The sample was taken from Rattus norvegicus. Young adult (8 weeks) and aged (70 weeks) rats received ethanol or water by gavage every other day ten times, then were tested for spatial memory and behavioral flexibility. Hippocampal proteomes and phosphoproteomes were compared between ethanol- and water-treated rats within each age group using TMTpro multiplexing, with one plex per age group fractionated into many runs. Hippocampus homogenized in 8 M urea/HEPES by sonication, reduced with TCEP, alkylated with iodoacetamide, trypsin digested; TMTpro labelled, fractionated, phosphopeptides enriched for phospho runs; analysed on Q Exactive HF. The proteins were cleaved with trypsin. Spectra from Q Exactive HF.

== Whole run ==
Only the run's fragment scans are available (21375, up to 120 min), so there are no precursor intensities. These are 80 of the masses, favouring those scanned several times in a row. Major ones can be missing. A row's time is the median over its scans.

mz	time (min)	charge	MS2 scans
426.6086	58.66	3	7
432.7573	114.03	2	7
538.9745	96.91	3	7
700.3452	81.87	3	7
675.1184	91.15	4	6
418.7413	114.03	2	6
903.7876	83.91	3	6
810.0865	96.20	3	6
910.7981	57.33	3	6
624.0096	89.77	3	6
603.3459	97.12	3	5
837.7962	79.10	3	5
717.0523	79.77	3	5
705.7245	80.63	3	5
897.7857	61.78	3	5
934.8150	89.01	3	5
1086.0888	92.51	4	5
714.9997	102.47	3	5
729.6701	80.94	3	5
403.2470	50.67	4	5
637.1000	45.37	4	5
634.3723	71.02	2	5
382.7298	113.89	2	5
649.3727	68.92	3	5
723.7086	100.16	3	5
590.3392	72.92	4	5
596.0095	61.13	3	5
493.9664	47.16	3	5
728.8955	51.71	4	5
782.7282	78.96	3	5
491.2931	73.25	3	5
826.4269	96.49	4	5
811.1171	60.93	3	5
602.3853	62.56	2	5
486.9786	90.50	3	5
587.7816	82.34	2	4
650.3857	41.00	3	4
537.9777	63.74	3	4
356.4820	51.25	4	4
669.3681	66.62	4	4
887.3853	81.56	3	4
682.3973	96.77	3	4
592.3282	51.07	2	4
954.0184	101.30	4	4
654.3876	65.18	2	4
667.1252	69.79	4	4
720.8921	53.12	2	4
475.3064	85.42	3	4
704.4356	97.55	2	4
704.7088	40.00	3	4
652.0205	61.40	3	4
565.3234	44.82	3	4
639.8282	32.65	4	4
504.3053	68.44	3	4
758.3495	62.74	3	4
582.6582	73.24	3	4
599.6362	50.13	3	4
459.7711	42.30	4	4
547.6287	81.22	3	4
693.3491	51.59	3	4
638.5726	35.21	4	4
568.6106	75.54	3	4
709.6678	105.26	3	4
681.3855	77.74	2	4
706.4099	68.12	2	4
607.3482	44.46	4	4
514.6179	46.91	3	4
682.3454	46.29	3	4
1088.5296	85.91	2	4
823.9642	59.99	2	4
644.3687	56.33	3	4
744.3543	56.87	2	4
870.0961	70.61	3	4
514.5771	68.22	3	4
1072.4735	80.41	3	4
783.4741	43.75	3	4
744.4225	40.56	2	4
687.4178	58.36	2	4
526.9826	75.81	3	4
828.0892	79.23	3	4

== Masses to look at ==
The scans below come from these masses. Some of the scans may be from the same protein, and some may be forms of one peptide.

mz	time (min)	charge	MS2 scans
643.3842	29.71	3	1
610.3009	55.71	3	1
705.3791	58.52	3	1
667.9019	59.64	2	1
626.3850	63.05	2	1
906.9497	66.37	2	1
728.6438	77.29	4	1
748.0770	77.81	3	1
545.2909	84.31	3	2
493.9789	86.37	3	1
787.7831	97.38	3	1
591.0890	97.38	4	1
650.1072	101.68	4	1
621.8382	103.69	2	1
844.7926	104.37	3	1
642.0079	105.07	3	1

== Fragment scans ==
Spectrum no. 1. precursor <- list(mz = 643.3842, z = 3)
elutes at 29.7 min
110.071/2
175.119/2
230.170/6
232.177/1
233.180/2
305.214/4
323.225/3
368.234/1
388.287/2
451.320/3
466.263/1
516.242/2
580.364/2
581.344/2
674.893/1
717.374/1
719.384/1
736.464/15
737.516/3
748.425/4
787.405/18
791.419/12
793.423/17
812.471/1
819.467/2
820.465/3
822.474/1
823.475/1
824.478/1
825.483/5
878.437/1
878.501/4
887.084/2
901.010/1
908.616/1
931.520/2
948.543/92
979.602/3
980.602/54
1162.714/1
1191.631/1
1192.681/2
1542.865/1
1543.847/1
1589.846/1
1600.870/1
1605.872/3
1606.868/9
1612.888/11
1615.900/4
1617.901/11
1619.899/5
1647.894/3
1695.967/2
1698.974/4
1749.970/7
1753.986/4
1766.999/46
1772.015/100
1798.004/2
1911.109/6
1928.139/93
Fragment ions: 451.320 [y1 +K[+304.2071]], 580.364 [y2 +E], 736.464 [y3 +R], 948.543 [y5 +PD], 1191.631 [y8 +GAD], 737.516 [b1 +[+304.2071]-K[+304.2071]], 980.602 [b4 +GAD], 1192.681 [b6 +PD], 674.893 [b7++ +R], 931.520 [y5-NH3], 466.263 [y5-NH3++], 1928.139 [precursor], 305.214 [tag ion]
What it could be:
- [+304.2071]-K[+304.2071]GADPDREK[+304.2071], confident, 99%
Source protein: Arf-GAP with GTPase, ANK repeat and PH domain-containing protein 3 (Agap3, A0A0G2K2D4)

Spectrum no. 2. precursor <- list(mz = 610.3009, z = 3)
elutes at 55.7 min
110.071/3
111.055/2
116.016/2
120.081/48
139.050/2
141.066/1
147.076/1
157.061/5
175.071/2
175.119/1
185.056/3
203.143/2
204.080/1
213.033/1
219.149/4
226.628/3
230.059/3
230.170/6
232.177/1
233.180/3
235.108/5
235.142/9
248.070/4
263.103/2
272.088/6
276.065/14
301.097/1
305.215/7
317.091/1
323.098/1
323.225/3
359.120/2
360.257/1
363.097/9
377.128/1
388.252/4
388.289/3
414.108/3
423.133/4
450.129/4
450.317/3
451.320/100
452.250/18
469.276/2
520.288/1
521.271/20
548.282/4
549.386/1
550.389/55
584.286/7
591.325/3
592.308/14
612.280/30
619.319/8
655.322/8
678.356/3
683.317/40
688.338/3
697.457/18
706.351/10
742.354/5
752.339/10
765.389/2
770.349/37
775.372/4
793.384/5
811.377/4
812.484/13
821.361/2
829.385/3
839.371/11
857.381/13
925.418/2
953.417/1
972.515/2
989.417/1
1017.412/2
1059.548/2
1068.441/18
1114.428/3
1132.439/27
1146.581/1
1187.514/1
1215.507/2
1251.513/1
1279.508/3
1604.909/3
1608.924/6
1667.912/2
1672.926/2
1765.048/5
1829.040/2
Fragment ions: 451.320 [y1 +K[+304.2071]], 550.389 [y2 +V], 697.457 [y3 +F], 812.484 [y4 +D], 972.515 [y5 +C[+57.0215]], 1059.548 [y6 +S], 1146.581 [y7 +S], 452.250 [b1 +[+304.2071]-M[+15.9949]], 612.280 [b2 +C[+57.0215]], 683.317 [b3 +A], 770.349 [b4 +S], 857.381 [b5 +S], 1017.412 [b6 +C[+57.0215]], 1132.439 [b7 +D], 1279.508 [b8 +F], 521.271 [y6-H2O++], 548.282 [b2-CH4SO], 619.319 [b3-CH4SO], 706.351 [b4-CH4SO], 752.339 [b4-H2O], 793.384 [b5-CH4SO], 839.371 [b5-H2O], 953.417 [b6-CH4SO], 1068.441 [b7-CH4SO], 1114.428 [b7-H2O], 1215.507 [b8-CH4SO], 584.286 [a2], 655.322 [a3], 742.354 [a4], 829.385 [a5], 989.417 [a6], 1251.513 [a8], 147.076 [int. SS-CO], 157.061 [int. SS-H2O], 175.071 [int. SS], 230.059 [int. SC[+57.0215]-H2O], 235.108 [int. DF-CO], 248.070 [int. SC[+57.0215]], 263.103 [int. DF], 276.065 [int. C[+57.0215]D], 363.097 [int. SC[+57.0215]D], 423.133 [int. C[+57.0215]DF], 450.129 [int. SSC[+57.0215]D], 120.081 [imm F], 305.215 [tag ion]
What it could be:
- [+304.2071]-M[+15.9949]C[+57.0215]ASSC[+57.0215]DFVK[+304.2071], confident, 99%
Source protein: Lymphocyte antigen 6H (Ly6h, F1LNW6)

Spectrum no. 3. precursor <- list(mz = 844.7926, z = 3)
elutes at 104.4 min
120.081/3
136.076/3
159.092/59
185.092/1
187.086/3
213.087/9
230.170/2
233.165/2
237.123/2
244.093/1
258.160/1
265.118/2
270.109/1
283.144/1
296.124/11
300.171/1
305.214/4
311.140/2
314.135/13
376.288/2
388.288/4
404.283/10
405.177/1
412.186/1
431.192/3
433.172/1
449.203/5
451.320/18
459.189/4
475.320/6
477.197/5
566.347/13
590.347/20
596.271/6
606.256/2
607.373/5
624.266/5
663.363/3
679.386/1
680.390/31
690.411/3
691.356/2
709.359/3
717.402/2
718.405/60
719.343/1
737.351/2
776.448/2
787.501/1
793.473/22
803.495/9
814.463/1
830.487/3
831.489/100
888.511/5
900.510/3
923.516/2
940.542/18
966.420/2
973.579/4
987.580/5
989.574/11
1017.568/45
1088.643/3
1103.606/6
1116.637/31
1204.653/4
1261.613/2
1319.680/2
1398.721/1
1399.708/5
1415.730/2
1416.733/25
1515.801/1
Fragment ions: 451.320 [y1 +K[+304.2071]], 566.347 [y2 +D], 680.390 [y3 +N], 793.473 [y4 +L], 940.542 [y5 +F], 1103.606 [y6 +Y], 1204.653 [y7 +T], 1319.680 [y8 +D], 1416.733 [y9 +P], 1515.801 [y10 +V], 404.283 [b1 +[+304.2071]-V], 475.320 [b2 +A], 590.347 [b3 +D], 718.405 [b4 +Q], 831.489 [b5 +L], 1017.568 [b6 +W], 1116.637 [b7 +V], 663.363 [y3-NH3], 776.448 [y4-NH3], 923.516 [y5-NH3], 1398.721 [y9-H2O], 1399.708 [y9-NH3], 814.463 [b5-NH3], 376.288 [a1], 690.411 [a4], 803.495 [a5], 989.574 [a6], 1088.643 [a7], 185.092 [int. PD-CO], 213.087 [int. PD], 237.123 [int. TY-CO], 244.093 [int. DQ], 265.118 [int. TY], 283.144 [int. YF-CO], 296.124 [int. PDT-H2O], 300.171 [int. LW], 311.140 [int. YF], 314.135 [int. PDT], 412.186 [int. TYF], 477.197 [int. PDTY], 624.266 [int. PDTYF], 737.351 [int. PDTYFL], 120.081 [imm F], 136.076 [imm Y], 159.092 [imm W], 305.214 [tag ion]
What it could be:
- [+304.2071]-VADQLWVPDTYFLNDK[+304.2071], confident, 99%
Source protein: Gamma-aminobutyric acid receptor subunit beta-2 (Gabrb2, P63138) (or a close relative)

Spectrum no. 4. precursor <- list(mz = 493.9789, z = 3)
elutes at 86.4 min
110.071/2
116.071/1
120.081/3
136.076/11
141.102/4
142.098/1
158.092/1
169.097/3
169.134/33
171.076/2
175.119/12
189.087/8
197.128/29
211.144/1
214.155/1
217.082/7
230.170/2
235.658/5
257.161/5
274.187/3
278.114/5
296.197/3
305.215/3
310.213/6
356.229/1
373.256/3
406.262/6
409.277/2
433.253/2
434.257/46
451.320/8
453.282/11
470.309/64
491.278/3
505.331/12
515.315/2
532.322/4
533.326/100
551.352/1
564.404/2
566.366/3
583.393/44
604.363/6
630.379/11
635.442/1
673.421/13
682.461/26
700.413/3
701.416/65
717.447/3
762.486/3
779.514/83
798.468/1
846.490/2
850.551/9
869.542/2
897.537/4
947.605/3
Fragment ions: 175.119 [y1 +R], 274.187 [y2 +V], 373.256 [y3 +V], 470.309 [y4 +P], 235.658 [y4++], 583.393 [y5 +L], 682.461 [y6 +V], 779.514 [y7 +P], 850.551 [y8 +A], 947.605 [y9 +P], 434.257 [b1 +[+304.2071]-E], 533.326 [b2 +V], 630.379 [b3 +P], 701.416 [b4 +A], 798.468 [b5 +P], 897.537 [b6 +V], 158.092 [y1-NH3], 257.161 [y2-NH3], 356.229 [y3-NH3], 453.282 [y4-NH3], 566.366 [y5-NH3], 762.486 [y7-NH3], 515.315 [b2-H2O], 406.262 [a1], 505.331 [a2], 673.421 [a4], 869.542 [a6], 141.102 [int. PA-CO], 169.097 [int. PA], 169.134 [int. VP-CO], 197.128 [int. VP], 211.144 [int. LP], 296.197 [int. PVV], 310.213 [int. PVL], 305.215 [tag ion]
What it could be:
- [+304.2071]-EVPAPVLPVVR, confident, 99%
Source protein: Ubiquitin carboxyl-terminal hydrolase 39 (Usp39, A6IAA2)

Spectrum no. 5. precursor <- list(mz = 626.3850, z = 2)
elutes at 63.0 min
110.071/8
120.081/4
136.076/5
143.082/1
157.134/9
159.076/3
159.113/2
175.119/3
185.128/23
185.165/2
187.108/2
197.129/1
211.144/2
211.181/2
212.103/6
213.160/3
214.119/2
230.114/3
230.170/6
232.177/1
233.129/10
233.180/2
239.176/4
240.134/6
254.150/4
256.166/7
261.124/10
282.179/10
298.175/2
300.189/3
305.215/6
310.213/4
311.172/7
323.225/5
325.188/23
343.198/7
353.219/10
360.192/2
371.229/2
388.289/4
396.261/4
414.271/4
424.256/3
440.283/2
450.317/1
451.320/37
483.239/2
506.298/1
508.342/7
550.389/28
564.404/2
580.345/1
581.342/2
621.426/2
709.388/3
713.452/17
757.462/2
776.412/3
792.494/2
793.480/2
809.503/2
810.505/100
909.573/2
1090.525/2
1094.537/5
Fragment ions: 451.320 [y1 +K[+304.2071]], 550.389 [y2 +V], 713.452 [y3 +Y], 810.505 [y4 +P], 909.573 [y5 +V], 185.128 [b2 +LA], 256.166 [b3 +A], 343.198 [b4 +S], 792.494 [y4-H2O], 793.480 [y4-NH3], 325.188 [b4-H2O], 424.256 [b5-H2O], 157.134 [a2], 143.082 [int. AA], 159.076 [int. AS], 159.113 [int. SV-CO], 187.108 [int. SV], 197.129 [int. VP], 212.103 [int. AAS-H2O], 230.114 [int. AAS], 233.129 [int. PY-CO], 261.124 [int. PY], 360.192 [int. VPY], 136.076 [imm Y], 305.215 [tag ion]
What it could be:
- LAASVPYVK[+304.2071], confident, 99%
Source protein: Exportin 7 (Xpo7, F1LQM9)

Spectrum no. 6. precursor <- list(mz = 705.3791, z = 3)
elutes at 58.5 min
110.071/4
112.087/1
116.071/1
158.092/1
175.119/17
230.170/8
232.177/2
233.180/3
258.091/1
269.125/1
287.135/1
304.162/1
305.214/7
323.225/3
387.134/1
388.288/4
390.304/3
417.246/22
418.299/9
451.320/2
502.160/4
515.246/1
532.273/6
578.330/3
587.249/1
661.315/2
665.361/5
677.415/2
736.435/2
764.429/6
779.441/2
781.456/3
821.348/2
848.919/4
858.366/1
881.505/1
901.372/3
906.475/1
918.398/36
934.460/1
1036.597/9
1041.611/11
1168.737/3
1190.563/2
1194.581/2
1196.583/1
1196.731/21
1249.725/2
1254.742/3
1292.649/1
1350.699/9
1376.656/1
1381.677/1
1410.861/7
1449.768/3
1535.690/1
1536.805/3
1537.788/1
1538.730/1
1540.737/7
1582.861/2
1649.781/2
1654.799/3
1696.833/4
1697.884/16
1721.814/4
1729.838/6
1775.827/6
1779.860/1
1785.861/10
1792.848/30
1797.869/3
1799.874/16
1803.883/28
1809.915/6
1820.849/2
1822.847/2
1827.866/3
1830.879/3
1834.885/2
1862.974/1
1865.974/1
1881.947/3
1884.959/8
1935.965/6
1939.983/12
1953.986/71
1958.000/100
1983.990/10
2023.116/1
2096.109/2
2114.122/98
Fragment ions: 175.119 [y1 +R], 304.162 [y2 +E], 417.246 [y3 +I], 532.273 [y4 +D], 661.315 [y5 +E], 821.348 [y6 +C[+57.0215]], 918.398 [y7 +P], 1350.699 [y8 +K[+304.2071]], 1449.768 [y9 +V], 1536.805 [y10 +S], 1696.833 [y11 +C[+57.0215]], 848.919 [y11++], 418.299 [b1 +[+304.2071]-L], 578.330 [b2 +C[+57.0215]], 665.361 [b3 +S], 764.429 [b4 +V], 1196.731 [b5 +K[+304.2071]], 1582.861 [b8 +PC[+57.0215]E], 1697.884 [b9 +D], 158.092 [y1-NH3], 287.135 [y2-NH3], 515.246 [y4-NH3], 901.372 [y7-NH3], 390.304 [a1], 736.435 [a4], 1168.737 [a5], 2114.122 [precursor], 387.134 [int. PC[+57.0215]E], 502.160 [int. PC[+57.0215]ED], 779.441 [int. C[+57.0215]SVK[+304.2071]], 112.087 [imm R-NH3], 305.214 [tag ion]
What it could be:
- [+304.2071]-LC[+57.0215]SVK[+304.2071]PC[+57.0215]EDIER, confident, 99%
Source protein: Arf-GAP with coiled-coil, ANK repeat and PH domain-containing protein (Acap3, A0A8I6A5L6)

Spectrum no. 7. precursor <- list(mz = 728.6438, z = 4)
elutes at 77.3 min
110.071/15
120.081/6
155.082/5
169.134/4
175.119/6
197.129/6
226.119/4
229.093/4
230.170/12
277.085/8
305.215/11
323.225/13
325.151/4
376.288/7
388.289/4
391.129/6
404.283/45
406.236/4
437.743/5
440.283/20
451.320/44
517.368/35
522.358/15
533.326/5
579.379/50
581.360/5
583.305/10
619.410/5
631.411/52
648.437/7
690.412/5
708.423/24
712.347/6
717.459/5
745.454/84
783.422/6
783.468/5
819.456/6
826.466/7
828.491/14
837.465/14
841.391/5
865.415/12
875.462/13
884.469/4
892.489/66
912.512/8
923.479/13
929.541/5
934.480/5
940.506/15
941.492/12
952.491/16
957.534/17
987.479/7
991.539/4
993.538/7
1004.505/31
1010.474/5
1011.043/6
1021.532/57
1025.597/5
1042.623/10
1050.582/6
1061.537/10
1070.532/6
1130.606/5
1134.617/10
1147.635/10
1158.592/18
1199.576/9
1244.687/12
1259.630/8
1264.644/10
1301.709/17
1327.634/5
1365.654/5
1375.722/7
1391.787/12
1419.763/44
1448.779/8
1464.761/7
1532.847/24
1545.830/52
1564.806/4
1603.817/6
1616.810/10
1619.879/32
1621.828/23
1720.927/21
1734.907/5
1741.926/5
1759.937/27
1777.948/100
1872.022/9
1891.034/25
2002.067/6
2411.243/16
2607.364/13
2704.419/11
Fragment ions: nothing assigned
What it could be: not identified

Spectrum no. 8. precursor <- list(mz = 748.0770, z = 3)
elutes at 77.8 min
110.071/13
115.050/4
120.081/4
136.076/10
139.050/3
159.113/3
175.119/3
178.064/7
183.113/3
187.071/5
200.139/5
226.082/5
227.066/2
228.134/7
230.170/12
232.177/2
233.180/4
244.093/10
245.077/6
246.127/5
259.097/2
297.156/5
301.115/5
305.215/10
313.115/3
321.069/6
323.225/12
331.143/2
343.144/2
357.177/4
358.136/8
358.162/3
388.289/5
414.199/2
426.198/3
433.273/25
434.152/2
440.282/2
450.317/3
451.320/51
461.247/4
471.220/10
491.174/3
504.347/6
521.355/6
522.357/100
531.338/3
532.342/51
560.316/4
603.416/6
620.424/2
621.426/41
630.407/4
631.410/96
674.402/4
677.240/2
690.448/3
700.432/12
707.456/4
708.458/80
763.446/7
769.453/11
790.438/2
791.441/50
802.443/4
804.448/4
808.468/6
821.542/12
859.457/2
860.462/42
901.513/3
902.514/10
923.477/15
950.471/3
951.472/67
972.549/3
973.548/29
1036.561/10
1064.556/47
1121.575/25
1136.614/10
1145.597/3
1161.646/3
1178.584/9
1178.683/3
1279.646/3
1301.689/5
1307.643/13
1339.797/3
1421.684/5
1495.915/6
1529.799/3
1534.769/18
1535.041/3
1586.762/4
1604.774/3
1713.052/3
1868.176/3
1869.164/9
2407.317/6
Fragment ions: 451.320 [y1 +K[+304.2071]], 522.357 [y2 +A], 621.426 [y3 +V], 708.458 [y4 +S], 821.542 [y5 +L], 433.273 [b1 +[+304.2071]-Q], 532.342 [b2 +V], 631.410 [b3 +V], 791.441 [b4 +C[+57.0215]], 951.472 [b5 +C[+57.0215]], 1064.556 [b6 +I], 1121.575 [b7 +G], 1307.643 [b9 +GE], 1421.684 [b10 +N], 1534.769 [b11 +L], 690.448 [y4-H2O], 1161.646 [y9-NH3], 1604.774 [b12-NH3], 504.347 [a2], 603.416 [a3], 763.446 [a4], 923.477 [a5], 1036.561 [a6], 1279.646 [a9], 115.050 [int. GG], 187.071 [int. GE], 200.139 [int. NL-CO], 226.082 [int. EN-H2O], 228.134 [int. NL], 244.093 [int. EN], 301.115 [int. GEN], 321.069 [int. C[+57.0215]C[+57.0215]], 331.143 [int. C[+57.0215]IG], 357.177 [int. ENL], 358.136 [int. GGEN], 414.199 [int. GENL], 434.152 [int. C[+57.0215]C[+57.0215]I], 491.174 [int. C[+57.0215]C[+57.0215]IG], 305.215 [tag ion]
What it could be:
- [+304.2071]-QVVC[+57.0215]C[+57.0215]IGGENLSVAK[+304.2071], confident, 99%
Source protein: 26S proteasome non-ATPase regulatory subunit 5 (Psmd5, G3V8G2)

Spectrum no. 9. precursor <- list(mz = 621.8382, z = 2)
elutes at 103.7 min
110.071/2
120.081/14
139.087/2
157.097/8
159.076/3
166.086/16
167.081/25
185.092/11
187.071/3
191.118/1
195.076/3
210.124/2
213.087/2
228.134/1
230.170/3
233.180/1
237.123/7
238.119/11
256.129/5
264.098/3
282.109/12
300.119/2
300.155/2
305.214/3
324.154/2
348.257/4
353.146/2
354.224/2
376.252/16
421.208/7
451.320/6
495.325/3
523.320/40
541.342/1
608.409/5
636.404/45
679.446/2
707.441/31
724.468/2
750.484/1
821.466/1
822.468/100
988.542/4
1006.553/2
Fragment ions: 166.086 [y1 +F], 237.123 [y2 +A], 324.154 [y3 +S], 421.208 [y4 +P], 376.252 [b1 +[+304.2071]-A], 523.320 [b2 +F], 636.404 [b3 +L], 707.441 [b4 +A], 822.468 [b5 +D], 1006.553 [b7 +PS], 988.542 [b7-H2O], 348.257 [a1], 495.325 [a2], 608.409 [a3], 679.446 [a4], 157.097 [int. PS-CO], 159.076 [int. SA], 167.081 [int. PS-H2O], 185.092 [int. PS], 187.071 [int. AD], 213.087 [int. DP], 238.119 [int. PSA-H2O], 256.129 [int. PSA], 282.109 [int. DPS-H2O], 300.119 [int. DPS], 300.155 [int. LAD], 120.081 [imm F], 305.214 [tag ion]
What it could be:
- [+304.2071]-AFLADPSAF, confident, 99%
Source protein: Large ribosomal subunit protein uL10 (Rplp0, P19945)

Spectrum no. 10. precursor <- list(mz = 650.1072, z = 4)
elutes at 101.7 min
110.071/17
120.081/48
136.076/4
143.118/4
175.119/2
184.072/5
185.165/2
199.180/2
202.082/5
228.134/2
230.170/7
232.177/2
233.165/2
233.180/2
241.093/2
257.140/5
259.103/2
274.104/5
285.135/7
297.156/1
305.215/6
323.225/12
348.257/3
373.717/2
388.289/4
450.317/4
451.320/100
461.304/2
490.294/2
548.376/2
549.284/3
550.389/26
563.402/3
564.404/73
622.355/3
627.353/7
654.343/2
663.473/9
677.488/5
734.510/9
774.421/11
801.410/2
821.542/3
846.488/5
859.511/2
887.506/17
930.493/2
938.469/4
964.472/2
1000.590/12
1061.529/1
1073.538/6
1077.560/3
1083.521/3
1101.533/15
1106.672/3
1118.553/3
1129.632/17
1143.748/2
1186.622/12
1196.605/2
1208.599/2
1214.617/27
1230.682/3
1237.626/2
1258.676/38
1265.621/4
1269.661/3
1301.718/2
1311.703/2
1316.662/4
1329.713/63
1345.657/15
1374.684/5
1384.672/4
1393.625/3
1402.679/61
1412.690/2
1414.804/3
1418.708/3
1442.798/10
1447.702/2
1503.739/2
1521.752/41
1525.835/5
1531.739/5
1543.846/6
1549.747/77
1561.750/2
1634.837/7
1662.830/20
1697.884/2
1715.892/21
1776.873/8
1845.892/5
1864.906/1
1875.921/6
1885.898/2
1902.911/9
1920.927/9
Fragment ions: 451.320 [y1 +K[+304.2071]], 564.404 [y2 +L], 677.488 [y3 +I], 734.510 [y4 +G], 821.542 [y5 +S], 938.469 [b5], 1101.533 [b6 +Y], 1214.617 [b7 +L], 1345.657 [b8 +M], 1402.679 [b9 +G], 1549.747 [b10 +F], 1662.830 [b11 +I], 1776.873 [b12 +N], 1920.927 [b14 +SG], 1083.521 [b6-H2O], 1196.605 [b7-H2O], 1384.672 [b9-H2O], 1531.739 [b10-H2O], 1845.892 [b13-H2O], 1902.911 [b14-H2O], 1073.538 [a6], 1186.622 [a7], 1374.684 [a9], 1521.752 [a10], 1634.837 [a11], 184.072 [int. NS-H2O], 202.082 [int. NS], 228.134 [int. IN], 241.093 [int. NSG-H2O], 259.103 [int. NSG], 110.071 [imm H], 120.081 [imm F], 136.076 [imm Y], 305.215 [tag ion]
What it could be:
- [+304.2071]-HFFSDYLMGFINSGILK[+304.2071], confident, 99%
Source protein: Lymphocyte antigen 6H (Ly6h, F1LNW6)

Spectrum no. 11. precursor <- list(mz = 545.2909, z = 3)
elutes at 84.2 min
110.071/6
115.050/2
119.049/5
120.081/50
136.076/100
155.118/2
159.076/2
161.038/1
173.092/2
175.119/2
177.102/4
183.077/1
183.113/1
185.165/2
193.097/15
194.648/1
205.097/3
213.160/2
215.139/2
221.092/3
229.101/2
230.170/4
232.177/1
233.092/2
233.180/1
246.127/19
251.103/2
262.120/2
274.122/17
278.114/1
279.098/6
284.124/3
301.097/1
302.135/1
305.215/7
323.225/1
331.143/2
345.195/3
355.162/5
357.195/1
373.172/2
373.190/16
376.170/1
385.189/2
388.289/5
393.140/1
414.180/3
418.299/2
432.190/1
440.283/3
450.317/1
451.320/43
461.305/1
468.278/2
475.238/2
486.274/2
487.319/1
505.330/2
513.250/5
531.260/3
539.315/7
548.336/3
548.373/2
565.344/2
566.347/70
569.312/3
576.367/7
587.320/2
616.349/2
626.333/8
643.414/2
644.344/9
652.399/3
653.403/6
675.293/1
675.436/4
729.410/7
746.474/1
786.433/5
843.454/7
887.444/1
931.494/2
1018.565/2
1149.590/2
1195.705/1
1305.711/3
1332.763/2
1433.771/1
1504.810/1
Fragment ions: 451.320 [y1 +K[+304.2071]], 566.347 [y2 +D], 729.410 [y3 +Y], 786.433 [y4 +G], 843.454 [y5 +G], 274.122 [b2 +C[+57.0215]L], 373.190 [b3 +V], 486.274 [b4 +L], 587.320 [b5 +T], 644.344 [b6 +G], 548.336 [y2-H2O], 569.312 [b5-H2O], 626.333 [b6-H2O], 887.444 [b9-H2O], 246.127 [a2], 345.195 [a3], 616.349 [a6], 115.050 [int. GG], 159.076 [int. TG], 177.102 [int. GF-CO], 185.165 [int. LV-CO], 193.097 [int. GY-CO], 205.097 [int. GF], 213.160 [int. LV], 215.139 [int. LT], 221.092 [int. GY], 251.103 [int. YD-CO], 262.120 [int. GFG], 278.114 [int. GGY], 279.098 [int. YD], 393.140 [int. GGYD], 120.081 [imm F], 136.076 [imm Y], 305.215 [tag ion]
What it could be:
- C[+57.0215]LVLTGFGGYDK[+304.2071], confident, 99%
Source protein: Synaptic vesicle membrane protein VAT-1 homolog (Vat1, Q3MIE4)

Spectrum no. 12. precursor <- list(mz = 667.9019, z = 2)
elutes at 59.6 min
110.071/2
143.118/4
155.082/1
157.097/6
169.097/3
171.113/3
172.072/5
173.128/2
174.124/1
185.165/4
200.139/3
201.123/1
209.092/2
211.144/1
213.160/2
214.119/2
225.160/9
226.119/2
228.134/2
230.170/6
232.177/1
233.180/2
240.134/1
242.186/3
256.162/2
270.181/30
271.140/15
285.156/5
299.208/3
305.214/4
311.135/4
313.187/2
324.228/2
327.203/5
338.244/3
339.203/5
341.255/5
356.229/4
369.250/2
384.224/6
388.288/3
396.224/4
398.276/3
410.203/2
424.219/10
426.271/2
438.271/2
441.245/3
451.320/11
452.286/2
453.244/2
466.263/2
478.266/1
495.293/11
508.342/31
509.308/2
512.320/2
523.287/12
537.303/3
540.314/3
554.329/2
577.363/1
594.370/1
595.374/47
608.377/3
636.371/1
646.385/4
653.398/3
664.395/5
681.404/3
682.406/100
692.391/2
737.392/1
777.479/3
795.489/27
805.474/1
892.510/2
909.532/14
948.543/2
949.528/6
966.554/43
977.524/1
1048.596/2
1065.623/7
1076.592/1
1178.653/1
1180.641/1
Fragment ions: 451.320 [y1 +K[+304.2071]], 508.342 [y2 +G], 595.374 [y3 +S], 682.406 [y4 +S], 795.489 [y5 +L], 909.532 [y6 +N], 966.554 [y7 +G], 1065.623 [y8 +V], 157.097 [b2 +VG], 270.181 [b3 +I], 369.250 [b4 +V], 426.271 [b5 +G], 540.314 [b6 +N], 653.398 [b7 +L], 577.363 [y3-H2O], 664.395 [y4-H2O], 777.479 [y5-H2O], 892.510 [y6-NH3], 948.543 [y7-H2O], 949.528 [y7-NH3], 1048.596 [y8-NH3], 523.287 [b6-NH3], 636.371 [b7-NH3], 242.186 [a3], 341.255 [a4], 398.276 [a5], 512.320 [a6], 143.118 [int. GI-CO], 171.113 [int. GI], 172.072 [int. GN], 173.128 [int. LS-CO], 185.165 [int. IV-CO], 200.139 [int. NL-CO], 201.123 [int. LS], 213.160 [int. IV], 228.134 [int. NL], 271.140 [int. VGN], 285.156 [int. GNL], 327.203 [int. GIVG], 384.224 [int. IVGN], 305.214 [tag ion]
What it could be:
- VGIVGNLSSGK[+304.2071], confident, 99%
Source protein: Arf-GAP with GTPase, ANK repeat and PH domain-containing protein 3 (Agap3, A0A0G2K2D4)

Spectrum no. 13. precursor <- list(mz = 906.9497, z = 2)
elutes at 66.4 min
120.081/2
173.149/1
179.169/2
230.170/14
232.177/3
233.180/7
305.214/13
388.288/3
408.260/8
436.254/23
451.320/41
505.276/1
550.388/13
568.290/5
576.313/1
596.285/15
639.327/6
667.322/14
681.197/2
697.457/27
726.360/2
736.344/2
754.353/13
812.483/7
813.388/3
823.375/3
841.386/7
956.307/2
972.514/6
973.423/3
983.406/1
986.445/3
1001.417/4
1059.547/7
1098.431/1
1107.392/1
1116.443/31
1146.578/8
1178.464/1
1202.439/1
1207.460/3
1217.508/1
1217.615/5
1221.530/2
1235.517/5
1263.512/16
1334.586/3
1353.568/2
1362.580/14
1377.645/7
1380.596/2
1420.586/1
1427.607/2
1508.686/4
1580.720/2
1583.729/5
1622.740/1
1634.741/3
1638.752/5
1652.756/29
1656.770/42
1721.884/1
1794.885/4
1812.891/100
Compared with scan 2, this peptide measures about 16.00 Da lighter. The peaks in common include scan 2's y1, y2, y3, y4, y5, y6 and y7. Shifted by that mass: that scan's b1 to 436.254, b2 to 596.285, b3 to 667.322, b4 to 754.353, b5 to 841.386.
Fragment ions: 451.320 [y1 +K[+304.2071]], 550.388 [y2 +V], 697.457 [y3 +F], 812.483 [y4 +D], 972.514 [y5 +C[+57.0215]], 1059.547 [y6 +S], 1146.578 [y7 +S], 1217.615 [y8 +A], 1377.645 [y9 +C[+57.0215]], 436.254 [b1 +[+304.2071]-M], 596.285 [b2 +C[+57.0215]], 667.322 [b3 +A], 754.353 [b4 +S], 841.386 [b5 +S], 1001.417 [b6 +C[+57.0215]], 1116.443 [b7 +D], 1263.512 [b8 +F], 1362.580 [b9 +V], 736.344 [b4-H2O], 823.375 [b5-H2O], 983.406 [b6-H2O], 1098.431 [b7-H2O], 408.260 [a1], 568.290 [a2], 639.327 [a3], 726.360 [a4], 813.388 [a5], 973.423 [a6], 1235.517 [a8], 1334.586 [a9], 1812.891 [precursor], 120.081 [imm F], 305.214 [tag ion]
What it could be:
- [+304.2071]-MC[+57.0215]ASSC[+57.0215]DFVK[+304.2071], confident, 99%
Source protein: Lymphocyte antigen 6H (Ly6h, F1LNW6)

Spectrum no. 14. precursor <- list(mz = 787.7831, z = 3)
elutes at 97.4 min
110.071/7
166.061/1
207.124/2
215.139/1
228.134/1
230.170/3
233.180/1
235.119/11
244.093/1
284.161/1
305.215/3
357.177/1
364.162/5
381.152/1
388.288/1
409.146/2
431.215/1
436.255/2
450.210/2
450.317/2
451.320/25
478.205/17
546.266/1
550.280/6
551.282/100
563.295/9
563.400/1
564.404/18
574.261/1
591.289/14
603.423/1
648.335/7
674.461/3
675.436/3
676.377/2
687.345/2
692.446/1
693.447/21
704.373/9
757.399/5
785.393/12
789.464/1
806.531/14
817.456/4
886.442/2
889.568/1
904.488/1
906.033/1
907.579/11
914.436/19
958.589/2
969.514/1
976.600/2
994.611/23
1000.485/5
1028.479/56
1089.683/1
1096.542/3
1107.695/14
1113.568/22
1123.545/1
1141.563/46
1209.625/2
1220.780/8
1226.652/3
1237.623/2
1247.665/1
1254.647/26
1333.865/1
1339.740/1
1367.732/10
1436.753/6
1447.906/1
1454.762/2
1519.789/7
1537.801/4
Fragment ions: 451.320 [y1 +K[+304.2071]], 564.404 [y2 +I], 693.447 [y3 +E], 806.531 [y4 +L], 907.579 [y5 +T], 994.611 [y6 +S], 1107.695 [y7 +L], 1220.780 [y8 +L], 1333.865 [y9 +I], 1447.906 [y10 +N], 906.033 [y13++ +PHE], 436.255 [b1 +[+304.2071]-M], 551.282 [b2 +D], 648.335 [b3 +P], 785.393 [b4 +H], 914.436 [b5 +E], 1028.479 [b6 +N], 1141.563 [b7 +I], 1254.647 [b8 +L], 1367.732 [b9 +L], 1454.762 [b10 +S], 675.436 [y3-H2O], 889.568 [y5-H2O], 976.600 [y6-H2O], 1089.683 [y7-H2O], 1123.545 [b7-H2O], 1237.623 [b8-NH3], 1436.753 [b10-H2O], 1537.801 [b11-H2O], 757.399 [a4], 886.442 [a5], 1000.485 [a6], 1113.568 [a7], 1226.652 [a8], 1339.740 [a9], 207.124 [int. PH-CO], 215.139 [int. TL], 228.134 [int. NI], 235.119 [int. PH], 244.093 [int. EN], 357.177 [int. ENI], 364.162 [int. PHE], 381.152 [int. HEN], 431.215 [int. STLE], 478.205 [int. PHEN], 591.289 [int. PHENI], 704.373 [int. PHENIL], 110.071 [imm H], 305.215 [tag ion]
What it could be:
- [+304.2071]-MDPHENILLSTLEIK[+304.2071], confident, 99%
Source protein: Gamma-aminobutyric acid receptor subunit beta-2 (Gabrb2, P63138)

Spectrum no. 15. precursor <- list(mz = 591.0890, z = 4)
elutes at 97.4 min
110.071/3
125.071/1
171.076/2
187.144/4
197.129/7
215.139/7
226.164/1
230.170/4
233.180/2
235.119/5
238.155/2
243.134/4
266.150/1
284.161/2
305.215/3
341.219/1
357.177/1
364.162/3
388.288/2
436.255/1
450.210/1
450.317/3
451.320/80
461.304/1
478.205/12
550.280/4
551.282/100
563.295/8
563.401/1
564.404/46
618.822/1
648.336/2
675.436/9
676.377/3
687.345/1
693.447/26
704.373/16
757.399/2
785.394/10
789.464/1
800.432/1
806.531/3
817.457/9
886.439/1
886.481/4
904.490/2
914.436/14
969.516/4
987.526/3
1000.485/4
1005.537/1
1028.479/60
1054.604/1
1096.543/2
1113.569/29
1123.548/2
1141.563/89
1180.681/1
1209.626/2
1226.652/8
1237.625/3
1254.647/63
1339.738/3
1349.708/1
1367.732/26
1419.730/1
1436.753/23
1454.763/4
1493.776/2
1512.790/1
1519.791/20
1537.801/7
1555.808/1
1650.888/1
The same neutral mass as scan 14, in a different charge state and at about the same time. Recurring here: that scan's b7, b8, b9, b10, y1, y2, y3 and y4.
Fragment ions: 451.320 [y1 +K[+304.2071]], 226.164 [y1++], 564.404 [y2 +I], 693.447 [y3 +E], 806.531 [y4 +L], 436.255 [b1 +[+304.2071]-M], 551.282 [b2 +D], 648.336 [b3 +P], 785.394 [b4 +H], 914.436 [b5 +E], 1028.479 [b6 +N], 1141.563 [b7 +I], 1254.647 [b8 +L], 1367.732 [b9 +L], 1454.763 [b10 +S], 1555.808 [b11 +T], 675.436 [y3-H2O], 1123.548 [b7-H2O], 1237.625 [b8-NH3], 618.822 [b8-H2O++], 1436.753 [b10-H2O], 1537.801 [b11-H2O], 1650.888 [b12-H2O], 757.399 [a4], 886.439 [a5], 1000.485 [a6], 1113.569 [a7], 1226.652 [a8], 1339.738 [a9], 187.144 [int. TL-CO], 197.129 [int. TL-H2O], 215.139 [int. TL], 235.119 [int. PH], 243.134 [int. LE], 341.219 [int. NIL], 357.177 [int. ENI], 364.162 [int. PHE], 478.205 [int. PHEN], 704.373 [int. PHENIL], 110.071 [imm H], 305.215 [tag ion]
What it could be:
- [+304.2071]-MDPHENILLSTLEIK[+304.2071], confident, 99%
Source protein: Gamma-aminobutyric acid receptor subunit beta-2 (Gabrb2, P63138)

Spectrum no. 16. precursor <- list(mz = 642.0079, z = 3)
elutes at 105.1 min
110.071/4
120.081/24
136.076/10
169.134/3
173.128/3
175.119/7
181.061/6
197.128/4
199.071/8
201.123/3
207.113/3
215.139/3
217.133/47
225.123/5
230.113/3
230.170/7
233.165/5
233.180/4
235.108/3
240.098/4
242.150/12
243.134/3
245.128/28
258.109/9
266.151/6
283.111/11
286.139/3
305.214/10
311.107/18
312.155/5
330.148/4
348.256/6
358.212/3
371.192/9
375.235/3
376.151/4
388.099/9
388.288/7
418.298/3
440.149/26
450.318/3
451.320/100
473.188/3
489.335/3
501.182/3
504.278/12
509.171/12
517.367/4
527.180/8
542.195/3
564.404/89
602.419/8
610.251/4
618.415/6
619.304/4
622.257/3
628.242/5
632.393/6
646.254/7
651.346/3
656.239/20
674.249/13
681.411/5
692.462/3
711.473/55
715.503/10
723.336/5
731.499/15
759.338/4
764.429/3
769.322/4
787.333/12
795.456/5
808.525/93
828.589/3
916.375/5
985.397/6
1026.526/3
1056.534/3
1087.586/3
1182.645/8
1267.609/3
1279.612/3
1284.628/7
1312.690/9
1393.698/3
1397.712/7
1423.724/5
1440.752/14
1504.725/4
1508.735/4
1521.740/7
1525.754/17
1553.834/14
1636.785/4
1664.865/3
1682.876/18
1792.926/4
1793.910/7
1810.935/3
Fragment ions: 451.320 [y1 +K[+304.2071]], 564.404 [y2 +L], 711.473 [y3 +F], 808.525 [y4 +P], 311.107 [b2 +M[+15.9949]Y], 440.149 [b3 +E], 527.180 [b4 +S], 674.249 [b5 +F], 787.333 [b6 +I], 916.375 [b7 +E], 376.151 [b3-CH4SO], 509.171 [b4-H2O], 610.251 [b5-CH4SO], 656.239 [b5-H2O], 723.336 [b6-CH4SO], 769.322 [b6-H2O], 985.397 [b8-H2O], 283.111 [a2], 646.254 [a5], 759.338 [a6], 173.128 [int. SL-CO], 201.123 [int. SL], 207.113 [int. SF-CO], 215.139 [int. IE-CO], 217.133 [int. PF-CO], 225.123 [int. IE-H2O], 235.108 [int. SF], 243.134 [int. IE], 245.128 [int. PF], 358.212 [int. LPF], 120.081 [imm F], 136.076 [imm Y], 305.214 [tag ion]
What it could be:
- M[+15.9949]YESFIESLPFLK[+304.2071], confident, 99%
Source protein: cAMP-dependent protein kinase type II-beta regulatory subunit (Prkar2b, P12369)

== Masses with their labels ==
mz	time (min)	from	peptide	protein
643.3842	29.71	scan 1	[+304.2071]-K[+304.2071]GADPDREK[+304.2071]	Agap3
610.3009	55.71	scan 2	[+304.2071]-M[+15.9949]C[+57.0215]ASSC[+57.0215]DFVK[+304.2071]	Ly6h
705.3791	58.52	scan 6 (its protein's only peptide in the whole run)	[+304.2071]-LC[+57.0215]SVK[+304.2071]PC[+57.0215]EDIER	Acap3 (rests on one peptide)
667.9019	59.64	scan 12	VGIVGNLSSGK[+304.2071]	Agap3
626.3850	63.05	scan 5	LAASVPYVK[+304.2071]	Xpo7
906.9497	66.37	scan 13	[+304.2071]-MC[+57.0215]ASSC[+57.0215]DFVK[+304.2071]	Ly6h
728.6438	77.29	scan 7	not assigned	-
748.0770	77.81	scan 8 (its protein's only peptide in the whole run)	[+304.2071]-QVVC[+57.0215]C[+57.0215]IGGENLSVAK[+304.2071]	Psmd5 (rests on one peptide)
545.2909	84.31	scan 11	C[+57.0215]LVLTGFGGYDK[+304.2071]	Vat1
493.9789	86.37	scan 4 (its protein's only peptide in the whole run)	[+304.2071]-EVPAPVLPVVR	Usp39 (rests on one peptide)
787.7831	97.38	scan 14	[+304.2071]-MDPHENILLSTLEIK[+304.2071]	Gabrb2
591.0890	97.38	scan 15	[+304.2071]-MDPHENILLSTLEIK[+304.2071]	Gabrb2
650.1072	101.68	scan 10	[+304.2071]-HFFSDYLMGFINSGILK[+304.2071]	Ly6h
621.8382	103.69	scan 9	[+304.2071]-AFLADPSAF	Rplp0
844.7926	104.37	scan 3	[+304.2071]-VADQLWVPDTYFLNDK[+304.2071]	Gabrb2 (or a close relative)
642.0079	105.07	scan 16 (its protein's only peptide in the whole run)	M[+15.9949]YESFIESLPFLK[+304.2071]	Prkar2b (rests on one peptide)

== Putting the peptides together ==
- Scans 1 and 12: 2 peptides of Arf-GAP with GTPase, ANK repeat and PH domain-containing protein 3 (Agap3, A0A0G2K2D4). These scans cover residues 129-139 and 378-386 of its 909 residues.
- Scans 2, 10 and 13: 2 peptides of Lymphocyte antigen 6H (Ly6h, F1LNW6). These scans cover residues 253-262 and 264-280 of its 321 residues.
- Scans 3, 14 and 15: 2 peptides of Gamma-aminobutyric acid receptor subunit beta-2 (Gabrb2, P63138). These scans cover residues 111-126 and 360-374 of its 474 residues. 1 of the peptides could also come from a close relative.